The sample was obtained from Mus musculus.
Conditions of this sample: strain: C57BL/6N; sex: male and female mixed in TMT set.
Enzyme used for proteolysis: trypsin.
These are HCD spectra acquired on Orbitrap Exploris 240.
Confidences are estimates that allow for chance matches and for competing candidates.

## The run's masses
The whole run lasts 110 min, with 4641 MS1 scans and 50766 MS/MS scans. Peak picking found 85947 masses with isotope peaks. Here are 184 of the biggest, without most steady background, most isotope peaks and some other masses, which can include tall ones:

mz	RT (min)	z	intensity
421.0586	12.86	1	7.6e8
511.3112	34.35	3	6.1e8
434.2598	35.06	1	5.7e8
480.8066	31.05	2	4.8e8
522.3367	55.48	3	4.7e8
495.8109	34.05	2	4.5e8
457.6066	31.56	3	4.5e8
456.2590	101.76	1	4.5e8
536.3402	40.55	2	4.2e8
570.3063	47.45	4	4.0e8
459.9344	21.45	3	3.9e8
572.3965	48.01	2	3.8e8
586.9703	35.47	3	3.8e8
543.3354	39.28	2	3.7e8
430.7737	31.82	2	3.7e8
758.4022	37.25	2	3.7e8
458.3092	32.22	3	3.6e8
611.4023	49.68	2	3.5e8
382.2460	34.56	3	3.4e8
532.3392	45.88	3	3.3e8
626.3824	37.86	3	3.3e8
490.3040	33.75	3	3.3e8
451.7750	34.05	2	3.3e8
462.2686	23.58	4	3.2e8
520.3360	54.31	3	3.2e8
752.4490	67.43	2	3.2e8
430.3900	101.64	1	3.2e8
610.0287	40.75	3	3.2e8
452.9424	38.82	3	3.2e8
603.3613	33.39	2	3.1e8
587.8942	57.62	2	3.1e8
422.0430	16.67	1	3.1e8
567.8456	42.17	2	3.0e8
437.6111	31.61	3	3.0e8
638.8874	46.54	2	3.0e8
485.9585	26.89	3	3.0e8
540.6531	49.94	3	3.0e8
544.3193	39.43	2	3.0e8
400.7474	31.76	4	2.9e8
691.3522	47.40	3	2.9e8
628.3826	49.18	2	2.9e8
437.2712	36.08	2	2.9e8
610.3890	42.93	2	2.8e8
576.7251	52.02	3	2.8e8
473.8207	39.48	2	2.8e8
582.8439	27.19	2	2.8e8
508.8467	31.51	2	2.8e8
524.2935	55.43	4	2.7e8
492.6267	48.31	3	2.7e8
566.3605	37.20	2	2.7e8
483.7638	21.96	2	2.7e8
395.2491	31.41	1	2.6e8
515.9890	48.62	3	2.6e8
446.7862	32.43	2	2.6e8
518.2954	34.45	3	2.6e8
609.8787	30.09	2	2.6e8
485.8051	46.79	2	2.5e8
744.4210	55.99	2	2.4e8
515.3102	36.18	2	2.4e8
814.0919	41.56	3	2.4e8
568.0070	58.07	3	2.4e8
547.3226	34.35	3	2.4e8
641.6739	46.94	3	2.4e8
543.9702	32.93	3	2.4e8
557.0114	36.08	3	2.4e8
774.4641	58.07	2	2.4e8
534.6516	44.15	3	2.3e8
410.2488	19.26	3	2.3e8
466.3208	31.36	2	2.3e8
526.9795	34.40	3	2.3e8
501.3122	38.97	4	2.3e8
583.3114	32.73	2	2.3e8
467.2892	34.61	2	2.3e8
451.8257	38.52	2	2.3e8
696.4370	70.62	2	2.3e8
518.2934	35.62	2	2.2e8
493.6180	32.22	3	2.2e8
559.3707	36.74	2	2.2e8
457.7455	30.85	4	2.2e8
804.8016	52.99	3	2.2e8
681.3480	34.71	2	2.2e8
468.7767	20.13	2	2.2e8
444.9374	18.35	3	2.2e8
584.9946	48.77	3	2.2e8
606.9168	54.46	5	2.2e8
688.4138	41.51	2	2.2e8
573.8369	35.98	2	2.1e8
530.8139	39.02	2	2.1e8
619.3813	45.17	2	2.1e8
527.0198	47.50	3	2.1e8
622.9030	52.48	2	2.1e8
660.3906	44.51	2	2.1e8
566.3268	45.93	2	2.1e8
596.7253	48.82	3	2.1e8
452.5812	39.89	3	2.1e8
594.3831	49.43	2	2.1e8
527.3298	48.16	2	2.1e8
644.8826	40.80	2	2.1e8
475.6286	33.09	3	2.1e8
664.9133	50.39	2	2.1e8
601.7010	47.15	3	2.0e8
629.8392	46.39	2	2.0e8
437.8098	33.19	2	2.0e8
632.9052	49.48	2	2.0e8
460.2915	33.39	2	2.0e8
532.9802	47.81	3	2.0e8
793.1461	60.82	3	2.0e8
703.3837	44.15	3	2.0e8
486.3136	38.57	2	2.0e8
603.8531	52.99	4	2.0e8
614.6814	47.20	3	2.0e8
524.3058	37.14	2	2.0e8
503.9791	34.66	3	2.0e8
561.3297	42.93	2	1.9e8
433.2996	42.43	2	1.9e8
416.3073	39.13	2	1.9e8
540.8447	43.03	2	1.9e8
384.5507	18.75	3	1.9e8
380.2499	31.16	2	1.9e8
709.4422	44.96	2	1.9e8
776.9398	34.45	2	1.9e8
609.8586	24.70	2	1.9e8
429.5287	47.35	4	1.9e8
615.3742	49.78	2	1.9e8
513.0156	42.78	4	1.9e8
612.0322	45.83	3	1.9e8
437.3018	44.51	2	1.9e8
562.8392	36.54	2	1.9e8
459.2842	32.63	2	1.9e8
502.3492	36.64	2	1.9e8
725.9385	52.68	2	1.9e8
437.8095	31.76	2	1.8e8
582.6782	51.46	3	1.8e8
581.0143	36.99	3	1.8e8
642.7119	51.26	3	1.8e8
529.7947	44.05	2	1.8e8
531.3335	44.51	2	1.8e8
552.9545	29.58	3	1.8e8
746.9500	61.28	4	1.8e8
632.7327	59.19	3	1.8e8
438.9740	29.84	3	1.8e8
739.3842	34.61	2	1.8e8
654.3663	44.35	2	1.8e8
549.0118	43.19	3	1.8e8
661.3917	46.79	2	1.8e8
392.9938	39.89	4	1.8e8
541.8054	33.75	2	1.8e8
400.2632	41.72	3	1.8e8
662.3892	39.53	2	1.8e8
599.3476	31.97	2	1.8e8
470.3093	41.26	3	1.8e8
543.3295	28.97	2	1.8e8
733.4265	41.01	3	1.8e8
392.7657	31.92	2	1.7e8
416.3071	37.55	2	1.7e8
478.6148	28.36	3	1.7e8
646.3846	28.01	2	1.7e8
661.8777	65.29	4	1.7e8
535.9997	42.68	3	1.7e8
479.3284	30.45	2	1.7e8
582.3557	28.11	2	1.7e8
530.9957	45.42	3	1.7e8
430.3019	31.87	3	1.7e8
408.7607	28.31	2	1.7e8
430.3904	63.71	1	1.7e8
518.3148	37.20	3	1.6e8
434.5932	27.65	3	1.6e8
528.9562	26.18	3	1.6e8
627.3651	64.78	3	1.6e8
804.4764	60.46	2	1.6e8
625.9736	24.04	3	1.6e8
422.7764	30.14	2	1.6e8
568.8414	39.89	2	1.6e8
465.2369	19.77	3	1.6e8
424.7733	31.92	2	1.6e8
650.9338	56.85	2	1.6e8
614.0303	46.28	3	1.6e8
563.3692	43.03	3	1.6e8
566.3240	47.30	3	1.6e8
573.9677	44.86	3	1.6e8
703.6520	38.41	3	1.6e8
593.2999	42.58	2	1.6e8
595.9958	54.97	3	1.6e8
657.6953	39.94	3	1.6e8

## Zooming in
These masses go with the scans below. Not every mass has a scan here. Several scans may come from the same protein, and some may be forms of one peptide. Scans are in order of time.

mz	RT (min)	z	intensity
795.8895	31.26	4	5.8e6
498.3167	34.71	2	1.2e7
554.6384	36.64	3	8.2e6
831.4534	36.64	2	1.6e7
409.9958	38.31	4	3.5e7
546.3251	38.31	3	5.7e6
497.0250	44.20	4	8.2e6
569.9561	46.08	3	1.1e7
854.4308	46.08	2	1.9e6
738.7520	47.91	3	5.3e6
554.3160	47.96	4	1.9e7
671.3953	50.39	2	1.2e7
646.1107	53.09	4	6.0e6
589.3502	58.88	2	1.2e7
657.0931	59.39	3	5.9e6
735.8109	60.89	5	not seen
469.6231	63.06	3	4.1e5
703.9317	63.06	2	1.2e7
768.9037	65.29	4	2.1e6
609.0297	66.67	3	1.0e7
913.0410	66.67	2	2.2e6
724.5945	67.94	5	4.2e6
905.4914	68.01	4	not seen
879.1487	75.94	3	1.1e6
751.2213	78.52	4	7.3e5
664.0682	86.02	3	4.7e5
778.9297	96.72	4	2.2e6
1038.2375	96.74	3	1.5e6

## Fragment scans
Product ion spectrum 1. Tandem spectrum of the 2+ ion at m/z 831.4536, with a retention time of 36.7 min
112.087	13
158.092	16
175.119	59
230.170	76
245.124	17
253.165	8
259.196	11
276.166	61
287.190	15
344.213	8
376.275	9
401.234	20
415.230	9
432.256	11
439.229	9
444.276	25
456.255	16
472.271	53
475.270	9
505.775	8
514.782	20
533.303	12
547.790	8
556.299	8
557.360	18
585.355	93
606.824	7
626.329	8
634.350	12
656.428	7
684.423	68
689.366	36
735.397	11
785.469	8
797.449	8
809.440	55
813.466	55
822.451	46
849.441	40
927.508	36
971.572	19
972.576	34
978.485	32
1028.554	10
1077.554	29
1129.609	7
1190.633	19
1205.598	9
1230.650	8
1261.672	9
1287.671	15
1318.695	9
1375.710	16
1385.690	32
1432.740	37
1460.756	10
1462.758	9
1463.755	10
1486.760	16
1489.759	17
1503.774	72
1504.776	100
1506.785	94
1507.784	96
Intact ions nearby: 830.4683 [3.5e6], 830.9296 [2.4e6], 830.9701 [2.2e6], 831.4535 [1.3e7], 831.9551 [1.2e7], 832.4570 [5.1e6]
Peaks accounted for: 585.355 [b5]; 230.170 [cleaved tag]; 684.423 [b6]; 175.119 [y1]; 813.466 [b7]; 472.271 [b4]; 822.451 [parent-H2O++]; 849.441 [y8]; 927.508 [b8]; 978.485 [y9]; 1077.554 [y10]; 444.276 [a4]; 401.234 [b3]; 1190.633 [y11]; 557.360 [a5]; 245.124 [y2-NH3]; 1375.710 [y14]; 158.092 [y1-NH3]; 287.190 [b1]; 1287.671 [b12]; 112.087 [Imm-R-NH3]; 533.303 [y5]; 634.350 [y6]; 735.397 [y7]; 432.256 [y4]; 259.196 [a1]; 1028.554 [b9]; 1261.672 [y12]; 1318.695 [y13]; 415.230 [y4-NH3]; 344.213 [b2]; 1230.650 [b11]; 785.469 [a7]; 656.428 [a6]; 1129.609 [b10]
Top candidate: [+229.1629]-GGGALVENTTTGLSR
Confidence: 99%
Close rivals: none close
Source protein: N-acetyltaurine hydrolase (Pter, Q60866)

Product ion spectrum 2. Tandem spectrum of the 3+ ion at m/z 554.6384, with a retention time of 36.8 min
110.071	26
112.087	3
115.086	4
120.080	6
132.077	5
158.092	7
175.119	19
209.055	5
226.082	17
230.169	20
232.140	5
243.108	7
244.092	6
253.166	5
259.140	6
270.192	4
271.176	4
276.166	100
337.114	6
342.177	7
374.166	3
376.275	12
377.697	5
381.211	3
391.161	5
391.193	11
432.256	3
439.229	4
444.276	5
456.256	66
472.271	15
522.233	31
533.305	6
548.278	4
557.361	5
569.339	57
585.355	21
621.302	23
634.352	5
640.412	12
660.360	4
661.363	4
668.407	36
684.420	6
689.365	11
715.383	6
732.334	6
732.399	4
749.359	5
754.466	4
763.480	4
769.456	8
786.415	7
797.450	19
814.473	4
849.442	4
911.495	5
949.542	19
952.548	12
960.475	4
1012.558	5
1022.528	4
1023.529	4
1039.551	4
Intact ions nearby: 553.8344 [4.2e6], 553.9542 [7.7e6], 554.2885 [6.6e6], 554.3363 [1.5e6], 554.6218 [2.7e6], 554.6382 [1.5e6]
The same neutral mass as scan 1, in a different charge state and at about the same time. Shared peaks include that scan's b4, b5, b6, y1, y4, y5, y6 and y8.
Peaks accounted for: 585.355 [b5]; 230.169 [cleaved tag]; 175.119 [y1]; 472.271 [b4]; 158.092 [y1-NH3]; 533.305 [y5]; 684.420 [b6]; 444.276 [a4]; 634.352 [y6]; 557.361 [a5]; 849.442 [y8]; 960.475 [y9-H2O]; 432.256 [y4]; 112.087 [Imm-R-NH3]
Top candidate: [+229.1629]-GGGALVENTTTGLSR
Confidence: 90%
Close rivals: none close
Source protein: N-acetyltaurine hydrolase (Pter, Q60866)

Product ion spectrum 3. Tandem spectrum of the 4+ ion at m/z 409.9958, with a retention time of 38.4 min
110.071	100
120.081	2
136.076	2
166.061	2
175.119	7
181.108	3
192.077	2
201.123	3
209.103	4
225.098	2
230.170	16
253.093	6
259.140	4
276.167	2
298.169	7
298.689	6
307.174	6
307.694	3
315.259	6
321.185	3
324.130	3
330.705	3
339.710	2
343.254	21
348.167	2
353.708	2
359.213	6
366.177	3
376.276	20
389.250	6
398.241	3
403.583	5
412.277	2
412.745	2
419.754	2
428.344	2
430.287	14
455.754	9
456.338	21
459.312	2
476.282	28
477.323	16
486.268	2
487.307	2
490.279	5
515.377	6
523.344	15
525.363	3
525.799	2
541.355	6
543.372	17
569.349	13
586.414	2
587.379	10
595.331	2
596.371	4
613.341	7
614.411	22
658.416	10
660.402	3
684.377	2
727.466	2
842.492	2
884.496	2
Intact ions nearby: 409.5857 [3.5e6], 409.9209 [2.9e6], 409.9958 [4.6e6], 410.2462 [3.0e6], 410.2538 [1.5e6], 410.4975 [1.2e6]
Peaks accounted for: 110.071 [Imm-H]; 343.254 [b1]; 456.338 [b2]; 376.276 [y1]; 477.323 [y2]; 230.170 [cleaved tag]; 658.416 [b4]; 587.379 [b3]; 455.754 [b6++]; 253.093 [int. HD]; 298.689 [y3-H2O++]; 315.259 [a1]; 490.279 [y6++]; 209.103 [int. AH]; 596.371 [y3-H2O]; 307.694 [y3++]; 324.130 [int. AHD]; 398.241 [b5++]; 366.177 [int. HDI]; 181.108 [int. AH-CO]; 525.799 [y7++]; 842.492 [y5]; 412.745 [y5-H2O++]; 428.344 [a2]; 225.098 [int. HD-CO]; 727.466 [y4]; 459.312 [y2-H2O]
Top candidate: [+229.1629]-ILMAHDIHTK[+229.1629]
Confidence: 99%
Close rivals: none close
Source protein: N-acetyltaurine hydrolase (Pter, Q60866)

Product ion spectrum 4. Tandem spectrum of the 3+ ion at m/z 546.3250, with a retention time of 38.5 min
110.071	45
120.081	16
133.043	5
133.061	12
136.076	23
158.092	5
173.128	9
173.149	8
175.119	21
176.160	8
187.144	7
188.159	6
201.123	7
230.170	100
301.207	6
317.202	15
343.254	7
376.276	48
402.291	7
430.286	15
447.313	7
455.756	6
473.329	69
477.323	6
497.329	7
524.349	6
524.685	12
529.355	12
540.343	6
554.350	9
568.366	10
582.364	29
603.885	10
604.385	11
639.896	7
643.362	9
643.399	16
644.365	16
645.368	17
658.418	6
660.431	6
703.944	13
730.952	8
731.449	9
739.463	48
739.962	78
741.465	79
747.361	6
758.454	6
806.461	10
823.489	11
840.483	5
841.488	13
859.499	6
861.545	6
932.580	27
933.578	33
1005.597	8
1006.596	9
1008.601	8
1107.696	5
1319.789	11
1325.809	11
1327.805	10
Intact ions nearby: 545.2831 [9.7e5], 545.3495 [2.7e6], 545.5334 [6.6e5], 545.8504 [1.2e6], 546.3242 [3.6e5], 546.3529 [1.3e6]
The same neutral mass as scan 3, at another charge and at about the same time. Shared peaks include that scan's b1, b4, b6++, y1 and y2.
Peaks accounted for: 230.170 [cleaved tag]; 376.276 [y1]; 110.071 [Imm-H]; 343.254 [b1]; 658.418 [b4]; 477.323 [y2]; 455.756 [b6++]
Top candidate: [+229.1629]-ILMAHDIHTK[+229.1629]
Confidence: 90%
Close rivals: none close
Source protein: N-acetyltaurine hydrolase (Pter, Q60866)

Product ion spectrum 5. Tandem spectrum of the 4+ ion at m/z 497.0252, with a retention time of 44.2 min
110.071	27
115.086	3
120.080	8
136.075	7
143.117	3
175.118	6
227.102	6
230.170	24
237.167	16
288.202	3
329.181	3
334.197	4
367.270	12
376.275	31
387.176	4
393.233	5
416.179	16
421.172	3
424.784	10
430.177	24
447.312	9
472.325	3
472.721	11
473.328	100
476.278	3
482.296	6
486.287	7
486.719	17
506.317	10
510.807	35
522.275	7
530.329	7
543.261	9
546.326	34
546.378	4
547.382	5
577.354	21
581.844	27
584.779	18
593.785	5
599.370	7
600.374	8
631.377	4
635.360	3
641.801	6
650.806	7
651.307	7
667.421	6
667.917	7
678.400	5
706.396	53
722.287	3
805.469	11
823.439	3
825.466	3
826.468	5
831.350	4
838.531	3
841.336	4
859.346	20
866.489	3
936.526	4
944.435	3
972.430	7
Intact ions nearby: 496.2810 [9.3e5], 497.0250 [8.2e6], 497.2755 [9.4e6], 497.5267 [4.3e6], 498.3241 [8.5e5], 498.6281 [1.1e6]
Peaks accounted for: 473.328 [y2]; 376.275 [y1]; 110.071 [Imm-H]; 230.170 [cleaved tag]; 430.177 [b8++]; 859.346 [b8]; 584.779 [b11-H2O++]; 486.719 [b9++]; 237.167 [y2++]; 543.261 [b10++]; 651.307 [b12++ isotope]; 972.430 [b9]; 650.806 [b12++]; 136.075 [Imm-Y]; 641.801 [b12-H2O++]; 593.785 [b11++]; 841.336 [b8-H2O]; 831.350 [a8]; 421.172 [b8-H2O++]; 722.287 [b7]; 944.435 [a9]; 329.181 [int. LTN]
Top candidate: YGGHGYSHILTNIVPK[+229.1629]
Confidence: 99%
Close rivals: none close
Source protein: N-acetyltaurine hydrolase (Pter, Q60866)

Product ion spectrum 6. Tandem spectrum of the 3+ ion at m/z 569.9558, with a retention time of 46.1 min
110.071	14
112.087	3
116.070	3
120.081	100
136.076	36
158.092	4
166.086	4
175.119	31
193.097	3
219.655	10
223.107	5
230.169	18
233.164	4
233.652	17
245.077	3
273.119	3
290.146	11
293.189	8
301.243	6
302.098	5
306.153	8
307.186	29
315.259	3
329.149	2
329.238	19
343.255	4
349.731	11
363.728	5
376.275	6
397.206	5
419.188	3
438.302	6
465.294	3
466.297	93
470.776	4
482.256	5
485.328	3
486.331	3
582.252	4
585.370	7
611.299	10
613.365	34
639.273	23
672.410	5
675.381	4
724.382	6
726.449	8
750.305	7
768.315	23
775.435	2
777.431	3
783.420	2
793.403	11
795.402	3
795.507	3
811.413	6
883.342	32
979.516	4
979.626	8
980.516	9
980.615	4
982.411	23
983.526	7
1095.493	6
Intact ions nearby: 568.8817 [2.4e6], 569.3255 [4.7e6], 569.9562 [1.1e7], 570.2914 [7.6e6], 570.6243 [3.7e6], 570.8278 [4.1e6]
Peaks accounted for: 120.081 [Imm-F]; 466.297 [b2]; 136.076 [Imm-Y]; 613.365 [b3]; 883.342 [y7]; 175.119 [y1]; 307.186 [b3++]; 639.273 [y5]; 768.315 [y6]; 982.411 [y8]; 329.238 [b1]; 230.169 [cleaved tag]; 233.652 [b2++]; 110.071 [Imm-H]; 290.146 [y2]; 726.449 [b4]; 750.305 [y6-H2O]; 585.370 [a3]; 438.302 [a2]; 1095.493 [y9]; 301.243 [a1]; 363.728 [b4++]; 302.098 [int. DEG]; 158.092 [y1-NH3]; 470.776 [b6++]; 582.252 [y4]; 419.188 [y3]; 245.077 [int. DE]; 273.119 [y2-NH3]; 112.087 [Imm-R-NH3]
Top candidate: [+229.1629]-VHFLVDEGYEDR
Confidence: 99%
Close rivals: none close
Source protein: N-acetyltaurine hydrolase (Pter, Q60866)

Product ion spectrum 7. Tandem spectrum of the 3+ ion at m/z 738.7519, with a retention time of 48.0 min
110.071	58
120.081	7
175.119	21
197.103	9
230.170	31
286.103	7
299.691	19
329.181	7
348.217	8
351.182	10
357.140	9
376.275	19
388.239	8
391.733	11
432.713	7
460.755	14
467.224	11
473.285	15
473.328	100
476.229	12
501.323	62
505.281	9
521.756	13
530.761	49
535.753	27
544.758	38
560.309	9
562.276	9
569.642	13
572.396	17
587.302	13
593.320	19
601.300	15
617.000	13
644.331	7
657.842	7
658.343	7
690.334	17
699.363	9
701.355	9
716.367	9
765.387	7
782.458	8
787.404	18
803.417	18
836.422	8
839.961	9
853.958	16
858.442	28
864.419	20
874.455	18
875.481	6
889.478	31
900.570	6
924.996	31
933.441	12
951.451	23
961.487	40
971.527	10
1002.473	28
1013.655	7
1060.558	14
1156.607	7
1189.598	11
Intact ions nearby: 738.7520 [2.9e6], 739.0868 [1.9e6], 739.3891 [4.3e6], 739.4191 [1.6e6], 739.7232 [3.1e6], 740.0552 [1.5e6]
Against scan 5, this peptide measures about 229.16 Da heavier. The peaks in common include that scan's y1 and y2. Shifted by that mass, divided by the ion's charge: that scan's b7 to 951.451, b8++ to 544.758, b9++ to 601.300, b10++ to 657.842, b12++ to 765.387.
Peaks accounted for: 473.328 [y2]; 110.071 [Imm-H]; 544.758 [b8++]; 230.170 [cleaved tag]; 535.753 [b8-H2O++]; 951.451 [b7]; 864.419 [b6]; 376.275 [y1]; 572.396 [y3]; 601.300 [b9++]; 933.441 [b7-H2O]; 476.229 [b7++]; 467.224 [b7-H2O++]; 351.182 [b5++]; 699.363 [b11-H2O++]; 701.355 [b5]; 836.422 [a6]; 765.387 [b12++]; 432.713 [b6++]; 644.331 [b4]; 329.181 [int. LTN]; 658.343 [b10++ isotope]; 1013.655 [y7]; 657.842 [b10++]; 900.570 [y6]
Top candidate: [+229.1629]-YGGHGYSHILTNIVPK[+229.1629]
Confidence: 99%
Close rivals: none close
Source protein: N-acetyltaurine hydrolase (Pter, Q60866)
Further peaks fit a co-eluting peptide: [+229.1629]-ASLPPSSSAEVSAIQC[+57.0215]NIR [z=3] - 175.119 [y1]; 388.239 [b2]; 501.323 [b3]; 562.276 [y4]; 690.334 [y5]; 782.458 [b6]; 803.417 [y6]; 874.455 [y7]; 961.487 [y8]; 1060.558 [y9]; 1156.607 [b10]; 1189.598 [y10]

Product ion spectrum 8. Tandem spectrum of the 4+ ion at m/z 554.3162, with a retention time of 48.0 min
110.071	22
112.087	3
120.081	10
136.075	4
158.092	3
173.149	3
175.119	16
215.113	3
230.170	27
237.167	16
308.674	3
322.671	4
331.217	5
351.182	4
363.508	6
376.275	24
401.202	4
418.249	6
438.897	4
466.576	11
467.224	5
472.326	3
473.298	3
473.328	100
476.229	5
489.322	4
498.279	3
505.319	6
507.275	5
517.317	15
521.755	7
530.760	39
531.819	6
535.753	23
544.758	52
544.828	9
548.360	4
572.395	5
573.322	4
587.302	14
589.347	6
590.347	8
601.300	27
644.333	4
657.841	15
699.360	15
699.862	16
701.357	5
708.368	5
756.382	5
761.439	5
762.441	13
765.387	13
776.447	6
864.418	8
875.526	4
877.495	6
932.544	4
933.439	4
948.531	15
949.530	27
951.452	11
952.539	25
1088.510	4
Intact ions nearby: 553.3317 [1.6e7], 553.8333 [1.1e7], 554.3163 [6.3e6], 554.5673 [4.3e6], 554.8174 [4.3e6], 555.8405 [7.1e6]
The same neutral mass as scan 7, at another charge and at about the same time. Shared peaks include scan 7's b7++, b8++, b9++, b10++, b12++, y1, y2 and y3.
Peaks accounted for: 473.328 [y2]; 544.758 [b8++]; 601.300 [b9++]; 230.170 [cleaved tag]; 376.275 [y1]; 535.753 [b8-H2O++]; 110.071 [Imm-H]; 699.862 [b11-H2O++ isotope]; 237.167 [y2++]; 699.360 [b11-H2O++]; 657.841 [b10++]; 765.387 [b12++]; 951.452 [b7]; 864.418 [b6]; 363.508 [b8+++]; 572.395 [y3]; 476.229 [b7++]; 708.368 [b11++]; 756.382 [b12-H2O++]; 467.224 [b7-H2O++]; 701.357 [b5]; 507.275 [b3]; 401.202 [b9+++]; 351.182 [b5++]; 933.439 [b7-H2O]; 322.671 [b4++]; 438.897 [b10+++]; 644.333 [b4]; 1088.510 [b8]; 136.075 [Imm-Y]
Top candidate: [+229.1629]-YGGHGYSHILTNIVPK[+229.1629]
Confidence: 99%
Close rivals: none close
Source protein: N-acetyltaurine hydrolase (Pter, Q60866)

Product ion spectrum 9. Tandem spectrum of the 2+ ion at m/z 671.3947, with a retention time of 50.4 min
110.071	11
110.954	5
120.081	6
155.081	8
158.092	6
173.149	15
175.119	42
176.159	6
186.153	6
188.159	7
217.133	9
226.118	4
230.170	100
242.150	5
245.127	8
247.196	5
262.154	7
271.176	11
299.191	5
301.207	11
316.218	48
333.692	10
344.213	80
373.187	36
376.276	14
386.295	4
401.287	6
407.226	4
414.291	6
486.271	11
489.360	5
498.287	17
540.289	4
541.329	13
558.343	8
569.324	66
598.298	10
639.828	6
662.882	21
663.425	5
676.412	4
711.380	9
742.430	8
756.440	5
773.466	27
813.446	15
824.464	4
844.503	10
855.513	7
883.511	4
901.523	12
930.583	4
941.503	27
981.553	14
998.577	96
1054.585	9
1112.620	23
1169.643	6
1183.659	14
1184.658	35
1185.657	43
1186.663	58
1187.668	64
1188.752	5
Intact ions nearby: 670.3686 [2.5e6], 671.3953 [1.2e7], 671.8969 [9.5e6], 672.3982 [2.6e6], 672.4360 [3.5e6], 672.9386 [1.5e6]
Peaks accounted for: 230.170 [cleaved tag]; 998.577 [y9]; 344.213 [b1]; 569.324 [b4]; 316.218 [a1]; 175.119 [y1]; 373.187 [int. PFQ]; 941.503 [b7]; 773.466 [y6]; 662.882 [parent-NH3++]; 498.287 [b3]; 813.446 [b6]; 981.553 [y9-NH3]; 541.329 [a4]; 901.523 [y8]; 271.176 [y2-NH3]; 486.271 [int. PFQI]; 598.298 [int. PGAPFQ]; 844.503 [y7]; 1054.585 [b8]; 217.133 [int. PF-CO]; 245.127 [int. PF]; 155.081 [int. PG]; 120.081 [Imm-F]; 158.092 [y1-NH3]; 401.287 [y3]; 756.440 [y6-NH3]; 242.150 [int. QI]; 676.412 [y5]; 226.118 [int. PGA]
Top candidate: [+229.1629]-NPGAPFQIIR
Confidence: 99%
Close rivals: none close
Source protein: N-acetyltaurine hydrolase (Pter, Q60866)

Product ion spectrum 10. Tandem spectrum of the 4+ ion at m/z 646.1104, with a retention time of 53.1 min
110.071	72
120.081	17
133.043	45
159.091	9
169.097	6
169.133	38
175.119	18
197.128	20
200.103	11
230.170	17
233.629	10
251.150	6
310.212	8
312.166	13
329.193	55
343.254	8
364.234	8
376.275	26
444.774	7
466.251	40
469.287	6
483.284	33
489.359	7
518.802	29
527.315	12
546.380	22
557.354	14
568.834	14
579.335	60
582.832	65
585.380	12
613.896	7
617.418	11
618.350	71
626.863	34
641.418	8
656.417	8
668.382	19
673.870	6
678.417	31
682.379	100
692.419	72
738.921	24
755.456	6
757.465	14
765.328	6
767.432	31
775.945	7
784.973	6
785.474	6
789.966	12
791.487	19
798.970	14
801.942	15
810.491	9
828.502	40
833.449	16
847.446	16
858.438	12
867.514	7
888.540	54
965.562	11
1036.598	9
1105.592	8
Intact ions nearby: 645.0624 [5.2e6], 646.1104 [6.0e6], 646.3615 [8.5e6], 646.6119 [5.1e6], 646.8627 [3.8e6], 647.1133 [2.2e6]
Peaks accounted for: 682.379 [b11++]; 110.071 [Imm-H]; 692.419 [y6]; 618.350 [b10++]; 582.832 [b9++]; 579.335 [y5]; 329.193 [y3]; 888.540 [y8]; 133.043 [Imm-C(cam)]; 828.502 [b6]; 466.251 [y4]; 169.133 [int. PV-CO]; 483.284 [b7++]; 767.432 [b13++]; 518.802 [b8++]; 738.921 [b12++]; 197.128 [int. PV]; 791.487 [y7]; 175.119 [y1]; 230.170 [cleaved tag]; 847.446 [b14++]; 757.465 [b5]; 312.166 [y3-NH3]; 585.380 [b3]; 200.103 [int. AQ]; 965.562 [b7]; 233.629 [y4++]; 810.491 [b6-H2O]; 1036.598 [b8]; 343.254 [b1]; 310.212 [int. PVI]; 364.234 [int. IIH]; 656.417 [b4]; 1105.592 [y10]; 444.774 [y8++]; 673.870 [y12++]; 251.150 [int. IH]
Top candidate: [+229.1629]-ILEATAHAQAQLGC[+57.0215]PVIIHPGR
Confidence: 99%
Close rivals: none close
Source protein: N-acetyltaurine hydrolase (Pter, Q60866)

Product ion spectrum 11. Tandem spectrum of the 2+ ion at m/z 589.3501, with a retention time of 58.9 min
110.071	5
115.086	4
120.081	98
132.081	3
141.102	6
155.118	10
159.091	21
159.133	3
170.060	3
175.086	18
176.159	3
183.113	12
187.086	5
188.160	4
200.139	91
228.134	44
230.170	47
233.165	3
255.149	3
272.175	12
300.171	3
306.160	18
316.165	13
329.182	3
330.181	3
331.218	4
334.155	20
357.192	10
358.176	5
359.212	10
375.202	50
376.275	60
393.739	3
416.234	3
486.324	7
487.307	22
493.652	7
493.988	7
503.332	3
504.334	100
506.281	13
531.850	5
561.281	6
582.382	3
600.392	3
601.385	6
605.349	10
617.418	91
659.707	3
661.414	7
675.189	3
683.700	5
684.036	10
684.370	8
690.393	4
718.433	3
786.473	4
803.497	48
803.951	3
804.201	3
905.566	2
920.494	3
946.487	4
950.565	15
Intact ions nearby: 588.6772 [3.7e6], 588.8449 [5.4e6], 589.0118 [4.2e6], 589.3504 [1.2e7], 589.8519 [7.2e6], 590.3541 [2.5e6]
Peaks accounted for: 504.334 [y2]; 120.081 [Imm-F]; 200.139 [a2]; 617.418 [y3]; 376.275 [y1]; 375.202 [b3]; 803.497 [y4]; 230.170 [cleaved tag]; 228.134 [b2]; 487.307 [y2-NH3]; 159.091 [Imm-W]; 334.155 [int. FW]; 306.160 [int. FW-CO]; 950.565 [y5]; 272.175 [int. WI-CO]; 357.192 [b3-H2O]; 486.324 [y2-H2O]; 561.281 [b4]; 358.176 [b3-NH3]; 786.473 [y4-NH3]; 393.739 [y4-NH3++]; 600.392 [y3-NH3]; 300.171 [int. WI]
Top candidate: NLFWIQK[+229.1629]
Confidence: 98%
Close rivals: none close
Source protein: N-acetyltaurine hydrolase (Pter, Q60866)

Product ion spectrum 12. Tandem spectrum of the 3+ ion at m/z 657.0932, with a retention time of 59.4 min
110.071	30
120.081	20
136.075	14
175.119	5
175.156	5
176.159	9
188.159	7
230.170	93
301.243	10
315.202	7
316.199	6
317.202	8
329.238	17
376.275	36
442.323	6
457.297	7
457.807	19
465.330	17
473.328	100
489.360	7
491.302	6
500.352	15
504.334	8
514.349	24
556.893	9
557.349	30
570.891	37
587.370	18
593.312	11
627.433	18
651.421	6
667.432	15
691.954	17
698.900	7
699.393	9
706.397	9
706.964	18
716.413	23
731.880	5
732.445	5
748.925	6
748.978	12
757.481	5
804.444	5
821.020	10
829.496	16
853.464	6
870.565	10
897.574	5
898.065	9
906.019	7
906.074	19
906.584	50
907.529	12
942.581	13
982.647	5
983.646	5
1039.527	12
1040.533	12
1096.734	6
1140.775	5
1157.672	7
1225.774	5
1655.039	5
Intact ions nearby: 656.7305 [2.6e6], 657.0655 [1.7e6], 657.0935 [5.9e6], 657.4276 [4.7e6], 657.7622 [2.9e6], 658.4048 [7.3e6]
Peaks accounted for: 473.328 [y2]; 230.170 [cleaved tag]; 570.891 [b6++]; 376.275 [y1]; 557.349 [b3]; 514.349 [b5++]; 716.413 [y4]; 457.807 [b4++]; 706.964 [y8++]; 587.370 [y3]; 627.433 [b7++]; 329.238 [b1]; 691.954 [b8++]; 829.496 [y5]; 942.581 [y6]; 748.978 [b9++]; 301.243 [a1]; 821.020 [y10++]; 699.393 [y4-NH3]; 651.421 [parent-NH3+++]; 442.323 [b2]; 897.574 [b4-NH3]; 1140.775 [b6]
Top candidate: [+229.1629]-VLDK[+229.1629]ILIENPK[+229.1629]
Confidence: 99%
Close rivals: none close
Source protein: N-acetyltaurine hydrolase (Pter, Q60866)

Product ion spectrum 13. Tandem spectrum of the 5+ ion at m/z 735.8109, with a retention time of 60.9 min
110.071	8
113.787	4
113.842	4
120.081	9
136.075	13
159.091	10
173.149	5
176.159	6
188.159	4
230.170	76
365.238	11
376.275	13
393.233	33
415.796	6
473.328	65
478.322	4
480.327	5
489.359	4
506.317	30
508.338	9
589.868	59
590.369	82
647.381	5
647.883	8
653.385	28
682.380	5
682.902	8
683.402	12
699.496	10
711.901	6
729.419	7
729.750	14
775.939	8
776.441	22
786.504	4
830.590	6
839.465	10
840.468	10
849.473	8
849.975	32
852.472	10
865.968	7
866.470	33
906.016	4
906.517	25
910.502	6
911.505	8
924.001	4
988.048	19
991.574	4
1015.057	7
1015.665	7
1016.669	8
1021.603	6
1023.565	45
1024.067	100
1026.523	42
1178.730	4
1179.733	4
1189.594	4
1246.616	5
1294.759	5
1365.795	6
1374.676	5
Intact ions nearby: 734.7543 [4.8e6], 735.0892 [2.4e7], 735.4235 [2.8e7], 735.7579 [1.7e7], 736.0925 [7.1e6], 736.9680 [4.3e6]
Peaks accounted for: 230.170 [cleaved tag]; 120.081 [Imm-F]; 110.071 [Imm-H]; 711.901 [y13++]; 682.380 [b11++]; 991.574 [y18++]
Top candidate: [+229.1629]-ILEATAHAQAQLGC[+57.0215]PVIIHPGRNPGAPFQIIR
Confidence: 60%
Close rivals: none close
Source protein: N-acetyltaurine hydrolase (Pter, Q60866), if the peptide is right
Further peaks fit a co-eluting peptide: [+229.1629]-YLFWADYGQK[+229.1629]PK[+229.1629] [z=3] - 376.275 [y1]; 473.328 [y2]; 506.317 [b2]; 653.385 [b3]; 830.590 [y3]; 839.465 [b4]; 910.502 [b5]; 1015.665 [y5]; 1178.730 [y6]

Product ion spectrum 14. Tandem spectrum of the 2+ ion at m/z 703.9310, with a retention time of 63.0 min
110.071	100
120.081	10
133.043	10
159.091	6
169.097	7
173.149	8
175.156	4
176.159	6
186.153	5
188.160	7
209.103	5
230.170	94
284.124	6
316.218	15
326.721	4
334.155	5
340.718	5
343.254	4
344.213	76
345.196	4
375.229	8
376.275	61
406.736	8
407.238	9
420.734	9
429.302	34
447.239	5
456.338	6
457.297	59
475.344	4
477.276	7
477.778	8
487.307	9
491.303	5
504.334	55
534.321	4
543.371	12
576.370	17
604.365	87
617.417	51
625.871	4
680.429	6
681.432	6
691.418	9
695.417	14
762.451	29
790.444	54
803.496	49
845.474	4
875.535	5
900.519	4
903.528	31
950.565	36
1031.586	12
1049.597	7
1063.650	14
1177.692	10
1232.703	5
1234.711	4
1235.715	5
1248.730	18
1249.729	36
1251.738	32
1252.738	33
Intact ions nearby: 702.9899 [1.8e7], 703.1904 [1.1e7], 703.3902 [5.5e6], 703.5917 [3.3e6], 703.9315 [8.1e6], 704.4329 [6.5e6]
Relative to scan 11, the neutral mass is about 229.16 Da heavier. Shared peaks include that scan's y1, y2, y3, y4 and y5. Shifted by that mass: scan 11's b2 to 457.297, b3 to 604.365, b4 to 790.444.
Peaks accounted for: 230.170 [cleaved tag]; 604.365 [b3]; 344.213 [b1]; 376.275 [y1]; 457.297 [b2]; 504.334 [y2]; 790.444 [b4]; 617.417 [y3]; 803.496 [y4]; 950.565 [y5]; 429.302 [a2]; 903.528 [b5]; 576.370 [a3]; 316.218 [a1]; 1063.650 [y6]; 695.417 [parent-NH3++]; 1031.586 [b6]; 120.081 [Imm-F]; 487.307 [y2-NH3]; 159.091 [Imm-W]; 875.535 [a5]; 447.239 [int. LFW]; 334.155 [int. FW]
Top candidate: [+229.1629]-NLFWIQK[+229.1629]
Confidence: 99%
Close rivals: none close
Source protein: N-acetyltaurine hydrolase (Pter, Q60866)
Further peaks fit a co-eluting peptide: [+229.1629]-LLSHC[+57.0215]LLVTLASHHPADFTPAVHASLDK[+229.1629] [z=5] - 456.338 [b2]; 491.303 [y2]; 543.371 [b3]; 680.429 [b4]; 691.418 [y4]; 762.451 [y5]

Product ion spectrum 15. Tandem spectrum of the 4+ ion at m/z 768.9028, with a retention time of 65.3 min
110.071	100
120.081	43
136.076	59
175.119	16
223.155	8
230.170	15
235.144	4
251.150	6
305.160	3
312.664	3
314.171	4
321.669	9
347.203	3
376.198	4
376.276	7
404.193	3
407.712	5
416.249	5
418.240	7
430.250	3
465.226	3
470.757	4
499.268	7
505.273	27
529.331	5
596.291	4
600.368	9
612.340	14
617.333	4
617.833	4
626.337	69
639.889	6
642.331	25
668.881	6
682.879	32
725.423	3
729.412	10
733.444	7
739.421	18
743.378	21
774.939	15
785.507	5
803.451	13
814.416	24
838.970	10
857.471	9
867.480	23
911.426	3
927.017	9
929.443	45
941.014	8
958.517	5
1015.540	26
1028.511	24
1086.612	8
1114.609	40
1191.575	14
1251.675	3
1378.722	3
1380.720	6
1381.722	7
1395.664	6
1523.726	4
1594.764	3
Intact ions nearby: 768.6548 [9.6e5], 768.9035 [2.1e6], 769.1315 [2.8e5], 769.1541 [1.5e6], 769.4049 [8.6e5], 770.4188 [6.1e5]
Peaks accounted for: 110.071 [Imm-H]; 626.337 [b9++]; 136.076 [Imm-Y]; 929.443 [y9]; 120.081 [Imm-F]; 1114.609 [b8]; 682.879 [b10++]; 505.273 [y5]; 1015.540 [b7]; 642.331 [y6]; 814.416 [y8]; 1028.511 [y10]; 867.480 [b15++]; 743.378 [y7]; 739.421 [b11++]; 175.119 [y1]; 774.939 [b12++]; 230.170 [cleaved tag]; 1191.575 [y11]; 803.451 [b13++]; 729.412 [b4]; 838.970 [b14++]; 321.669 [y6++]; 600.368 [b3]; 857.471 [b5]; 941.014 [b16++]; 223.155 [int. HI-CO]; 1086.612 [a8]; 418.240 [y4]; 1395.664 [y13]; 251.150 [int. HI]; 529.331 [b2]; 407.712 [y8++]; 958.517 [b6]; 416.249 [b1]; 617.833 [b9-H2O++ isotope]; 617.333 [b9-H2O++]; 596.291 [y11++]; 1523.726 [y15]; 314.171 [int. LAE]; 347.203 [y3]; 1594.764 [y16]; 1251.675 [b9]; 911.426 [y9-H2O]; 312.664 [y6-H2O++]; 465.226 [y9++]
Top candidate: [+229.1629]-WLAEQTGVHIIAGAGFYVDATHSAATR picked at isotope +1
Confidence: 99%
Close rivals: none close
Source protein: N-acetyltaurine hydrolase (Pter, Q60866)

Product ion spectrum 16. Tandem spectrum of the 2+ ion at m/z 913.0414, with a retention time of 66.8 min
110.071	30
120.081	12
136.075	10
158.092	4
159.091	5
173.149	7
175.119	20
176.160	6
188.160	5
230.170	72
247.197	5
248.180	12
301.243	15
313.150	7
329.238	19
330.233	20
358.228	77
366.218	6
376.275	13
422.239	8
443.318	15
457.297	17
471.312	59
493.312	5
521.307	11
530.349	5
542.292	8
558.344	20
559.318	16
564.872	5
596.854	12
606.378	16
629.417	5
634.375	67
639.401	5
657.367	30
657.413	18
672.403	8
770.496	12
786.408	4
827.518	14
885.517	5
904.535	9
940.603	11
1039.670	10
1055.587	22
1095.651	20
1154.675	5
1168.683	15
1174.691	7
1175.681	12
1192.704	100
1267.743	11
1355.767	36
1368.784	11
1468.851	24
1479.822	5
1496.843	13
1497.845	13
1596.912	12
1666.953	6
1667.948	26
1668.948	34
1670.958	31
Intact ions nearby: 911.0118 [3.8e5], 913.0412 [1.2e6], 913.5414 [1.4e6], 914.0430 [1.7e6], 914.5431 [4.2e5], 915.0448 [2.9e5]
Peaks accounted for: 230.170 [cleaved tag]; 634.375 [y12++]; 657.367 [y6]; 1055.587 [y10]; 558.344 [b3]; 175.119 [y1]; 329.238 [b1]; 657.413 [b4]; 457.297 [b2]; 301.243 [a1]; 827.518 [b6]; 1497.845 [y14 isotope]; 1496.843 [y14]; 770.496 [b5]; 940.603 [b7]; 1368.784 [y13]; 1267.743 [y12]; 1039.670 [b8]; 904.535 [parent-NH3++]; 313.150 [int. PSQ]; 629.417 [a4]; 1479.822 [y14-NH3]; 530.349 [a3]; 639.401 [b4-H2O]; 786.408 [y7]; 158.092 [y1-NH3]
Top candidate: [+229.1629]-VQTVLGLVEPSQLGR
Confidence: 99%
Close rivals: none close
Source protein: N-acetyltaurine hydrolase (Pter, Q60866)
Further peaks fit a co-eluting peptide: [+229.1629]-QIYPPINVLPSLSR [z=2] - 471.312 [b2]; 559.318 [y5]; 672.403 [y6]; 885.517 [y8]; 1095.651 [y10]; 1154.675 [b8]; 1192.704 [y11]; 1355.767 [y12]; 1468.851 [y13]

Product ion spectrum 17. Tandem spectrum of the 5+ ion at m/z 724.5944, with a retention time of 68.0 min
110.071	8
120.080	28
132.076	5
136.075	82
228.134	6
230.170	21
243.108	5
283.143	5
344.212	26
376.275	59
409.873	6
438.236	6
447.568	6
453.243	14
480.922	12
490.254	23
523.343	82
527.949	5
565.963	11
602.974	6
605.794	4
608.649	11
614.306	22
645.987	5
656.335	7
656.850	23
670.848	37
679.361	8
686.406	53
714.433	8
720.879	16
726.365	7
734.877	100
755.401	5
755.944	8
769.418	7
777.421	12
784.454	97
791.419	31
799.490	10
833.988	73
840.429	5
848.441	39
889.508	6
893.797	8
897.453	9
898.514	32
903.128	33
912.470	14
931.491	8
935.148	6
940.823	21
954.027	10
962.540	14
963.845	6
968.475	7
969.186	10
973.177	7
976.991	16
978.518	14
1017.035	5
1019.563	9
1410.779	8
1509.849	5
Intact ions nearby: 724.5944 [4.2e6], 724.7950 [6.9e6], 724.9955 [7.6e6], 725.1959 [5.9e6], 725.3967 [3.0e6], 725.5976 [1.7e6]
Peaks accounted for: 734.877 [b10++]; 784.454 [y11++]; 523.343 [y2]; 136.075 [Imm-Y]; 833.988 [y12++]; 376.275 [y1]; 686.406 [y3]; 848.441 [b12++]; 670.848 [b9++]; 903.128 [b21+++]; 898.514 [y13++]; 791.419 [b11++]; 120.080 [Imm-F]; 344.212 [b1]; 490.254 [b10+++]; 614.306 [b8++]; 940.823 [b22+++]; 230.170 [cleaved tag]; 976.991 [b14++]; 962.540 [y14++]; 978.518 [b23+++]; 912.470 [b13++]; 565.963 [b12+++]; 608.649 [b13+++]; 799.490 [y4]; 954.027 [y14-NH3++]; 1019.563 [y15++]; 110.071 [Imm-H]; 755.944 [y10++]; 726.365 [b10-NH3++]; 968.475 [b14-NH3++]; 447.568 [b9+++]; 409.873 [b8+++]; 228.134 [int. NL]; 889.508 [y13-H2O++]; 243.108 [int. NQ]; 527.949 [b11+++]; 605.794 [b8-NH3++]
Top candidate: [+229.1629]-NPYSHRENLQLNQEVGAIREELLYFK[+229.1629]
Confidence: 99%
Close rivals: none close
Source protein: N-acetyltaurine hydrolase (Pter, Q60866)

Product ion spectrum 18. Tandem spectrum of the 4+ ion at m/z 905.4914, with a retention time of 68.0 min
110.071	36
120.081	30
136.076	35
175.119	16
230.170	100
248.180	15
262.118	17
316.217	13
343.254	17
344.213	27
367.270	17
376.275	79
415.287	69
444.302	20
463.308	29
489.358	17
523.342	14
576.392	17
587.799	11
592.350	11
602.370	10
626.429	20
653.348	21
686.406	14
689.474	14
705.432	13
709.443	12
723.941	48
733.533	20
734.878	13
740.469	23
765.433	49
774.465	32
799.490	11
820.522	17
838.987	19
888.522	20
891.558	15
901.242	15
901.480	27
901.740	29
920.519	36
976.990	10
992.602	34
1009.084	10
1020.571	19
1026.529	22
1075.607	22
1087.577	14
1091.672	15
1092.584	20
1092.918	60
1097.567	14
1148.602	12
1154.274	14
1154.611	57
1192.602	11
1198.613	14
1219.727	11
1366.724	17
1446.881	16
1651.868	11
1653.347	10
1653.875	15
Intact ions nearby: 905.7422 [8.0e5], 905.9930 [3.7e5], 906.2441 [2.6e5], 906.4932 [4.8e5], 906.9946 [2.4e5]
Same neutral mass as scan 17, in a different charge state and at about the same time. Shared peaks include scan 17's b1, b10++, b14++, y1, y2, y3 and y4.
Peaks accounted for: 230.170 [cleaved tag]; 376.275 [y1]; 1092.918 [y25+++ isotope]; 110.071 [Imm-H]; 136.076 [Imm-Y]; 120.081 [Imm-F]; 344.213 [b1]; 1026.529 [b15++]; 1092.584 [y25+++]; 901.242 [parent-NH3++++]; 523.342 [y2]; 686.406 [y3]; 734.878 [b10++]; 316.217 [a1]; 799.490 [y4]; 976.990 [b14++]
Top candidate: [+229.1629]-NPYSHRENLQLNQEVGAIREELLYFK[+229.1629]
Confidence: 90%
Close rivals: none close
Source protein: N-acetyltaurine hydrolase (Pter, Q60866)

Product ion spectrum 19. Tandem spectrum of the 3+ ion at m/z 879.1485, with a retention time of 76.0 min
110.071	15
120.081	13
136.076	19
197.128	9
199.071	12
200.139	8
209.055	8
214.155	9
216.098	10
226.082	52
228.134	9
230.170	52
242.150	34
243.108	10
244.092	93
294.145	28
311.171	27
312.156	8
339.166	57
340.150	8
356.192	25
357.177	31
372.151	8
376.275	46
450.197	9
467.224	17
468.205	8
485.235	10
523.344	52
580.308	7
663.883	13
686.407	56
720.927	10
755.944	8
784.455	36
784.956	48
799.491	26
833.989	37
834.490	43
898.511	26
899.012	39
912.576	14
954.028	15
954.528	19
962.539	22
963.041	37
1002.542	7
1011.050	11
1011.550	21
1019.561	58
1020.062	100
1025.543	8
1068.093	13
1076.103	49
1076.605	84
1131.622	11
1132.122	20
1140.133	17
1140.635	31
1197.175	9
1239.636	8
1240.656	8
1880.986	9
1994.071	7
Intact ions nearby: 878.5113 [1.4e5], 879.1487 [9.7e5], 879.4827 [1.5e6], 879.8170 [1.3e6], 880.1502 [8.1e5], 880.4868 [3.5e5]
Relative to scan 17, the neutral mass is about 983.51 Da lighter. The peaks in common include that scan's y3, y4, y10++, y11++, y12++, y13++, y14++ and y15++.
Peaks accounted for: 1020.062 [y15++ isotope]; 244.092 [b2]; 1076.605 [y16++ isotope]; 1019.561 [y15++]; 339.166 [b3-H2O]; 686.407 [y3]; 226.082 [b2-H2O]; 230.170 [cleaved tag]; 523.344 [y2]; 1076.103 [y16++]; 784.956 [y11++ isotope]; 376.275 [y1]; 834.490 [y12++ isotope]; 899.012 [y13++ isotope]; 833.989 [y12++]; 963.041 [y14++ isotope]; 784.455 [y11++]; 242.150 [int. LQ]; 1140.635 [y17++ isotope]; 357.177 [b3]; 799.491 [y4]; 898.511 [y13++]; 356.192 [int. NLQ]; 962.539 [y14++]; 1011.550 [y15-NH3++ isotope]; 1132.122 [y17-NH3++ isotope]; 954.528 [y14-NH3++ isotope]; 136.076 [Imm-Y]; 467.224 [b4-H2O]; 1140.133 [y17++]; 954.028 [y14-NH3++]; 912.576 [y5]; 663.883 [y8++]; 120.081 [Imm-F]; 1131.622 [y17-NH3++]; 1011.050 [y15-NH3++]; 243.108 [int. NQ]; 216.098 [a2]; 485.235 [b4]; 228.134 [int. NL]; 214.155 [int. LQ-CO]; 372.151 [int. NQE]; 200.139 [int. NL-CO]; 468.205 [b4-NH3]; 340.150 [b3-NH3]; 755.944 [y10++]; 580.308 [b5-H2O]
Top candidate: ENLQLNQEVGAIREELLYFK[+229.1629]
Confidence: 99%
Close rivals: none close
Source protein: N-acetyltaurine hydrolase (Pter, Q60866)

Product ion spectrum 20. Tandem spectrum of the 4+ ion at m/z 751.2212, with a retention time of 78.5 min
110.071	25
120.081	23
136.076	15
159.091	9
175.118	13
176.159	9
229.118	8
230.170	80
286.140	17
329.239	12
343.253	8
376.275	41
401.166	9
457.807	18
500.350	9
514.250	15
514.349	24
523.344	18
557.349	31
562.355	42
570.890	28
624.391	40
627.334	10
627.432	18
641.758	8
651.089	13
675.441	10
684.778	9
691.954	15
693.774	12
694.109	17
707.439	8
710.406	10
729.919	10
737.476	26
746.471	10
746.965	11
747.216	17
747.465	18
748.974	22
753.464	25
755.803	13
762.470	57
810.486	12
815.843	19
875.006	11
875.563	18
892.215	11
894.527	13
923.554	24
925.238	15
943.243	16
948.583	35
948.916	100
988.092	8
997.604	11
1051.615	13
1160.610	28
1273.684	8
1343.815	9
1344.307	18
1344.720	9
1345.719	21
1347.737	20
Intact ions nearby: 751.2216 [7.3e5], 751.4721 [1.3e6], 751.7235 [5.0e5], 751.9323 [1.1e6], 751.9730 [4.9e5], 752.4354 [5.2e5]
Compared with scan 12, this peptide measures about 1032.60 Da heavier. Recurring here: that scan's b3, b4++, b5++, b6++, b7++, b8++, b9++ and y1.
Peaks accounted for: 230.170 [cleaved tag]; 376.275 [y1]; 624.391 [y3]; 557.349 [b3]; 570.890 [b6++]; 737.476 [y4]; 753.464 [y8++]; 923.554 [y5]; 514.349 [b5++]; 120.081 [Imm-F]; 748.974 [b9++]; 815.843 [y14+++]; 627.432 [b7++]; 747.465 [parent-NH3++++ 2nd isotope]; 457.807 [b4++]; 523.344 [y2]; 694.109 [b12+++ isotope]; 747.216 [parent-NH3++++ isotope]; 691.954 [b8++]; 755.803 [b13+++]; 1051.615 [y6]; 651.089 [b11+++]; 329.239 [b1]; 693.774 [b12+++]; 810.486 [y9++]; 875.006 [y10++]; 746.965 [parent-NH3++++]; 159.091 [Imm-W]; 988.092 [y12++]
Top candidate: [+229.1629]-VLDK[+229.1629]ILIENPK[+229.1629]QWLTFK[+229.1629]
Confidence: 99%
Close rivals: none close
Source protein: N-acetyltaurine hydrolase (Pter, Q60866)

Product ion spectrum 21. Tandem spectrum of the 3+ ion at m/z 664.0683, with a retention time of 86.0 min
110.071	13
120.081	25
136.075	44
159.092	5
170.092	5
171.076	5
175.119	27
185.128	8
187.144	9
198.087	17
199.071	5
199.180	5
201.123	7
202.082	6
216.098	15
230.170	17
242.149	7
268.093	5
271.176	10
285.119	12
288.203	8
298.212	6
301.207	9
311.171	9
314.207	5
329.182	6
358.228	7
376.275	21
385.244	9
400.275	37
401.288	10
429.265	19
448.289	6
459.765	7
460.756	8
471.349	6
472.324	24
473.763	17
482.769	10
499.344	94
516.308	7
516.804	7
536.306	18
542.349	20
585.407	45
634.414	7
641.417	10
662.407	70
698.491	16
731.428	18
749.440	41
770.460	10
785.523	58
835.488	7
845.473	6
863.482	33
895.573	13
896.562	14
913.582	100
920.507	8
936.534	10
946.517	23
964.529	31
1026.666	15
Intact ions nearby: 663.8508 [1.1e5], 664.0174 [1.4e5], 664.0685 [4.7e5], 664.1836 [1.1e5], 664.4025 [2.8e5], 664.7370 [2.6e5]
Peaks accounted for: 913.582 [y8]; 499.344 [b3]; 662.407 [b4]; 785.523 [y7]; 585.407 [y5]; 136.075 [Imm-Y]; 749.440 [b5]; 400.275 [b2]; 863.482 [b6]; 964.529 [b7]; 175.119 [y1]; 472.324 [y4]; 946.517 [b7-H2O]; 731.428 [b5-H2O]; 198.087 [int. NT-H2O]; 230.170 [cleaved tag]; 698.491 [y6]; 216.098 [int. NT]; 1026.666 [y9]; 896.562 [y8-NH3]; 895.573 [y8-H2O]; 936.534 [a7]; 271.176 [y2-NH3]; 401.288 [y3]; 301.207 [b1]; 311.171 [int. NTI-H2O]; 385.244 [int. SIIA]; 288.203 [y2]; 185.128 [int. IA]; 242.149 [int. IQ]; 201.123 [int. SI]; 634.414 [a4]; 835.488 [a6]; 329.182 [int. NTI]; 448.289 [y8-H2O++]; 202.082 [int. SN]; 471.349 [a3]; 845.473 [b6-H2O]; 298.212 [int. IIA]; 314.207 [int. SII]
Top candidate: [+229.1629]-AVVYSNTIQSIIAIIR
Confidence: 99%
Close rivals: none close
Source protein: Guanine nucleotide-binding protein G(i) subunit alpha-1 (Gnai1, B2RSH2)

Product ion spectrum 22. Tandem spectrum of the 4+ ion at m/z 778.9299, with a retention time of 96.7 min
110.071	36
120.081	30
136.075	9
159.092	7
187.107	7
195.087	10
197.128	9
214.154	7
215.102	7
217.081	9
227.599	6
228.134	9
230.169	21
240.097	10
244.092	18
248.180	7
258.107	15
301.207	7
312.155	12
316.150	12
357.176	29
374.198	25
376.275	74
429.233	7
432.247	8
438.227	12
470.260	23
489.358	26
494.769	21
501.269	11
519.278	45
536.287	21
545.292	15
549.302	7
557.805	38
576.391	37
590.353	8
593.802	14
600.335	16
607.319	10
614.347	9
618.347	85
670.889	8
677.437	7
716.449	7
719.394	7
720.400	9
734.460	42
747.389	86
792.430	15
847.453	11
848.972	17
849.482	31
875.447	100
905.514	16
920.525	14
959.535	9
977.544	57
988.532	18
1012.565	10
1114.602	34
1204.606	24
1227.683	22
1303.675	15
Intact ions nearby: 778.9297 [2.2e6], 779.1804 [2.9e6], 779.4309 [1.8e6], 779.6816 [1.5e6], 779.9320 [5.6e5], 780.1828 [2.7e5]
Peaks accounted for: 875.447 [b6]; 747.389 [b5]; 618.347 [b4]; 376.275 [y1]; 977.544 [y8]; 519.278 [b3]; 734.460 [y5]; 557.805 [y9++]; 576.391 [y3]; 110.071 [Imm-H]; 1114.602 [y9]; 849.482 [y6]; 357.176 [int. VEQ]; 489.358 [y2]; 1204.606 [b9]; 470.260 [int. VEQL]; 1227.683 [y10]; 230.169 [cleaved tag]; 244.092 [int. NE]; 988.532 [b7]; 848.972 [y14++]; 600.335 [b4-H2O]; 905.514 [y15++]; 792.430 [y13++]; 258.107 [int. EQ]; 1303.675 [b10]; 920.525 [y7]; 316.150 [int. SVE]; 847.453 [a6]; 501.269 [b3-H2O]; 1012.565 [y17++]; 195.087 [int. HG]; 240.097 [int. EQ-H2O]; 959.535 [y8-H2O]; 228.134 [int. IN]; 614.347 [y10++]; 217.081 [int. TD]; 432.247 [b2]; 670.889 [y11++]; 590.353 [a4]; 215.102 [int. DV]; 429.233 [int. LTDV]; 719.394 [a5]; 187.107 [int. SV]; 677.437 [y4]; 716.449 [y5-H2O]; 301.207 [b1]
Top candidate: [+229.1629]-AMSVEQLTDVLINEILHGADGTSIK[+229.1629]
Confidence: 99%
Close rivals: none close
Source protein: N-acetyltaurine hydrolase (Pter, Q60866)

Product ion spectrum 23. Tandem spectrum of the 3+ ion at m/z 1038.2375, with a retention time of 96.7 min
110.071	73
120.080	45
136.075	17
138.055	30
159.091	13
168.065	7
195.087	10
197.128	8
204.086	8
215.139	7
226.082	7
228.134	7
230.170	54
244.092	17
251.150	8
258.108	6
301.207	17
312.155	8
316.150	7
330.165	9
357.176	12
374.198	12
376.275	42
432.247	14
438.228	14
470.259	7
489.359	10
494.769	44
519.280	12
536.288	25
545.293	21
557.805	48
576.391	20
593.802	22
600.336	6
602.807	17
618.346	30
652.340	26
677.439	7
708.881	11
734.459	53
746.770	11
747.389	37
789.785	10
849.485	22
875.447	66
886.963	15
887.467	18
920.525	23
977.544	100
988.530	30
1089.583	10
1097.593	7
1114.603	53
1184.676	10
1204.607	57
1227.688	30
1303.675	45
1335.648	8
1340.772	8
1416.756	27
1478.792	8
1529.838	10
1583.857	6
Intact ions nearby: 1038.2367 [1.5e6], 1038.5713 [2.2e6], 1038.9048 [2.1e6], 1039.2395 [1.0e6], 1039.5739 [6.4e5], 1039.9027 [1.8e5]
The same neutral mass as scan 22, in a different charge state and at about the same time. Recurring here: scan 22's y4, y5, y6, y7, y8, y9, y9++ and y10.
Peaks accounted for: 977.544 [y8]; 110.071 [Imm-H]; 875.447 [b6]; 1204.607 [b9]; 230.170 [cleaved tag]; 734.459 [y5]; 1114.603 [y9]; 557.805 [y9++]; 1303.675 [b10]; 376.275 [y1]; 747.389 [b5]; 618.346 [b4]; 988.530 [b7]; 1227.688 [y10]; 1416.756 [b11]; 920.525 [y7]; 849.485 [y6]; 576.391 [y3]; 301.207 [b1]; 244.092 [int. NE]; 432.247 [b2]; 357.176 [int. VEQ]; 519.280 [b3]; 1529.838 [b12]; 489.359 [y2]; 1089.583 [b8]; 195.087 [int. HG]; 330.165 [int. LTD]; 197.128 [int. LT-H2O]; 1340.772 [y11]; 251.150 [int. LH]; 312.155 [int. LTD-H2O]; 228.134 [int. IN]; 470.259 [int. VEQL]; 215.139 [int. LT]; 226.082 [int. NE-H2O]; 677.439 [y4]; 316.150 [int. SVE]; 600.336 [b4-H2O]; 258.108 [int. EQ]; 1583.857 [y13]
Top candidate: [+229.1629]-AMSVEQLTDVLINEILHGADGTSIK[+229.1629]
Confidence: 99%
Close rivals: none close
Source protein: N-acetyltaurine hydrolase (Pter, Q60866)

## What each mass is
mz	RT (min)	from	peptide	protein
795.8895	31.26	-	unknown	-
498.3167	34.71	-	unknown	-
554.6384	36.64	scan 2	[+229.1629]-GGGALVENTTTGLSR	Pter
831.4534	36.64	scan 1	[+229.1629]-GGGALVENTTTGLSR	Pter
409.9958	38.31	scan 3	[+229.1629]-ILMAHDIHTK[+229.1629]	Pter
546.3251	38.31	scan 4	[+229.1629]-ILMAHDIHTK[+229.1629]	Pter
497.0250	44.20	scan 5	YGGHGYSHILTNIVPK[+229.1629]	Pter
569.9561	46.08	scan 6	[+229.1629]-VHFLVDEGYEDR	Pter
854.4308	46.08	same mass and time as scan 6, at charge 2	[+229.1629]-VHFLVDEGYEDR	Pter
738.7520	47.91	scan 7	[+229.1629]-YGGHGYSHILTNIVPK[+229.1629]	Pter
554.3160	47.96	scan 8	[+229.1629]-YGGHGYSHILTNIVPK[+229.1629]	Pter
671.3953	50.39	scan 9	[+229.1629]-NPGAPFQIIR	Pter
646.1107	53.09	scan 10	[+229.1629]-ILEATAHAQAQLGC[+57.0215]PVIIHPGR	Pter
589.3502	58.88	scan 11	NLFWIQK[+229.1629]	Pter
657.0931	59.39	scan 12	[+229.1629]-VLDK[+229.1629]ILIENPK[+229.1629]	Pter
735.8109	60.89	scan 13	[+229.1629]-ILEATAHAQAQLGC[+57.0215]PVIIHPGRNPGAPFQIIR (uncertain)	Pter, if the peptide is right
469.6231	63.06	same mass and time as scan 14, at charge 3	[+229.1629]-NLFWIQK[+229.1629]	Pter
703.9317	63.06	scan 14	[+229.1629]-NLFWIQK[+229.1629]	Pter
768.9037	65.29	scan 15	[+229.1629]-WLAEQTGVHIIAGAGFYVDATHSAATR picked at isotope +1	Pter
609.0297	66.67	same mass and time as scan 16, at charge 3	[+229.1629]-VQTVLGLVEPSQLGR	Pter
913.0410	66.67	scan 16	[+229.1629]-VQTVLGLVEPSQLGR	Pter
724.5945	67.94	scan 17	[+229.1629]-NPYSHRENLQLNQEVGAIREELLYFK[+229.1629]	Pter
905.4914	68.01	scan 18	[+229.1629]-NPYSHRENLQLNQEVGAIREELLYFK[+229.1629]	Pter
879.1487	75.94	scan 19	ENLQLNQEVGAIREELLYFK[+229.1629]	Pter
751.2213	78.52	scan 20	[+229.1629]-VLDK[+229.1629]ILIENPK[+229.1629]QWLTFK[+229.1629]	Pter
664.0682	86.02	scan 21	[+229.1629]-AVVYSNTIQSIIAIIR	Gnai1
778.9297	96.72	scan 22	[+229.1629]-AMSVEQLTDVLINEILHGADGTSIK[+229.1629]	Pter
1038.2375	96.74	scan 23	[+229.1629]-AMSVEQLTDVLINEILHGADGTSIK[+229.1629]	Pter

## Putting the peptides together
- Scans 1, 2, 3, 4, 5, 6, 7, 8, 9, 10, 11, 12, 14, 15, 16, 17, 18, 19, 20, 22 and 23: 14 peptides of N-acetyltaurine hydrolase (Pter, Q60866). These scans cover residues 8-22, 56-88, 91-105, 112-163, 183-214, 281-302, 308-323 and 333-349 of its 349 residues. Scan 13 may belong here too.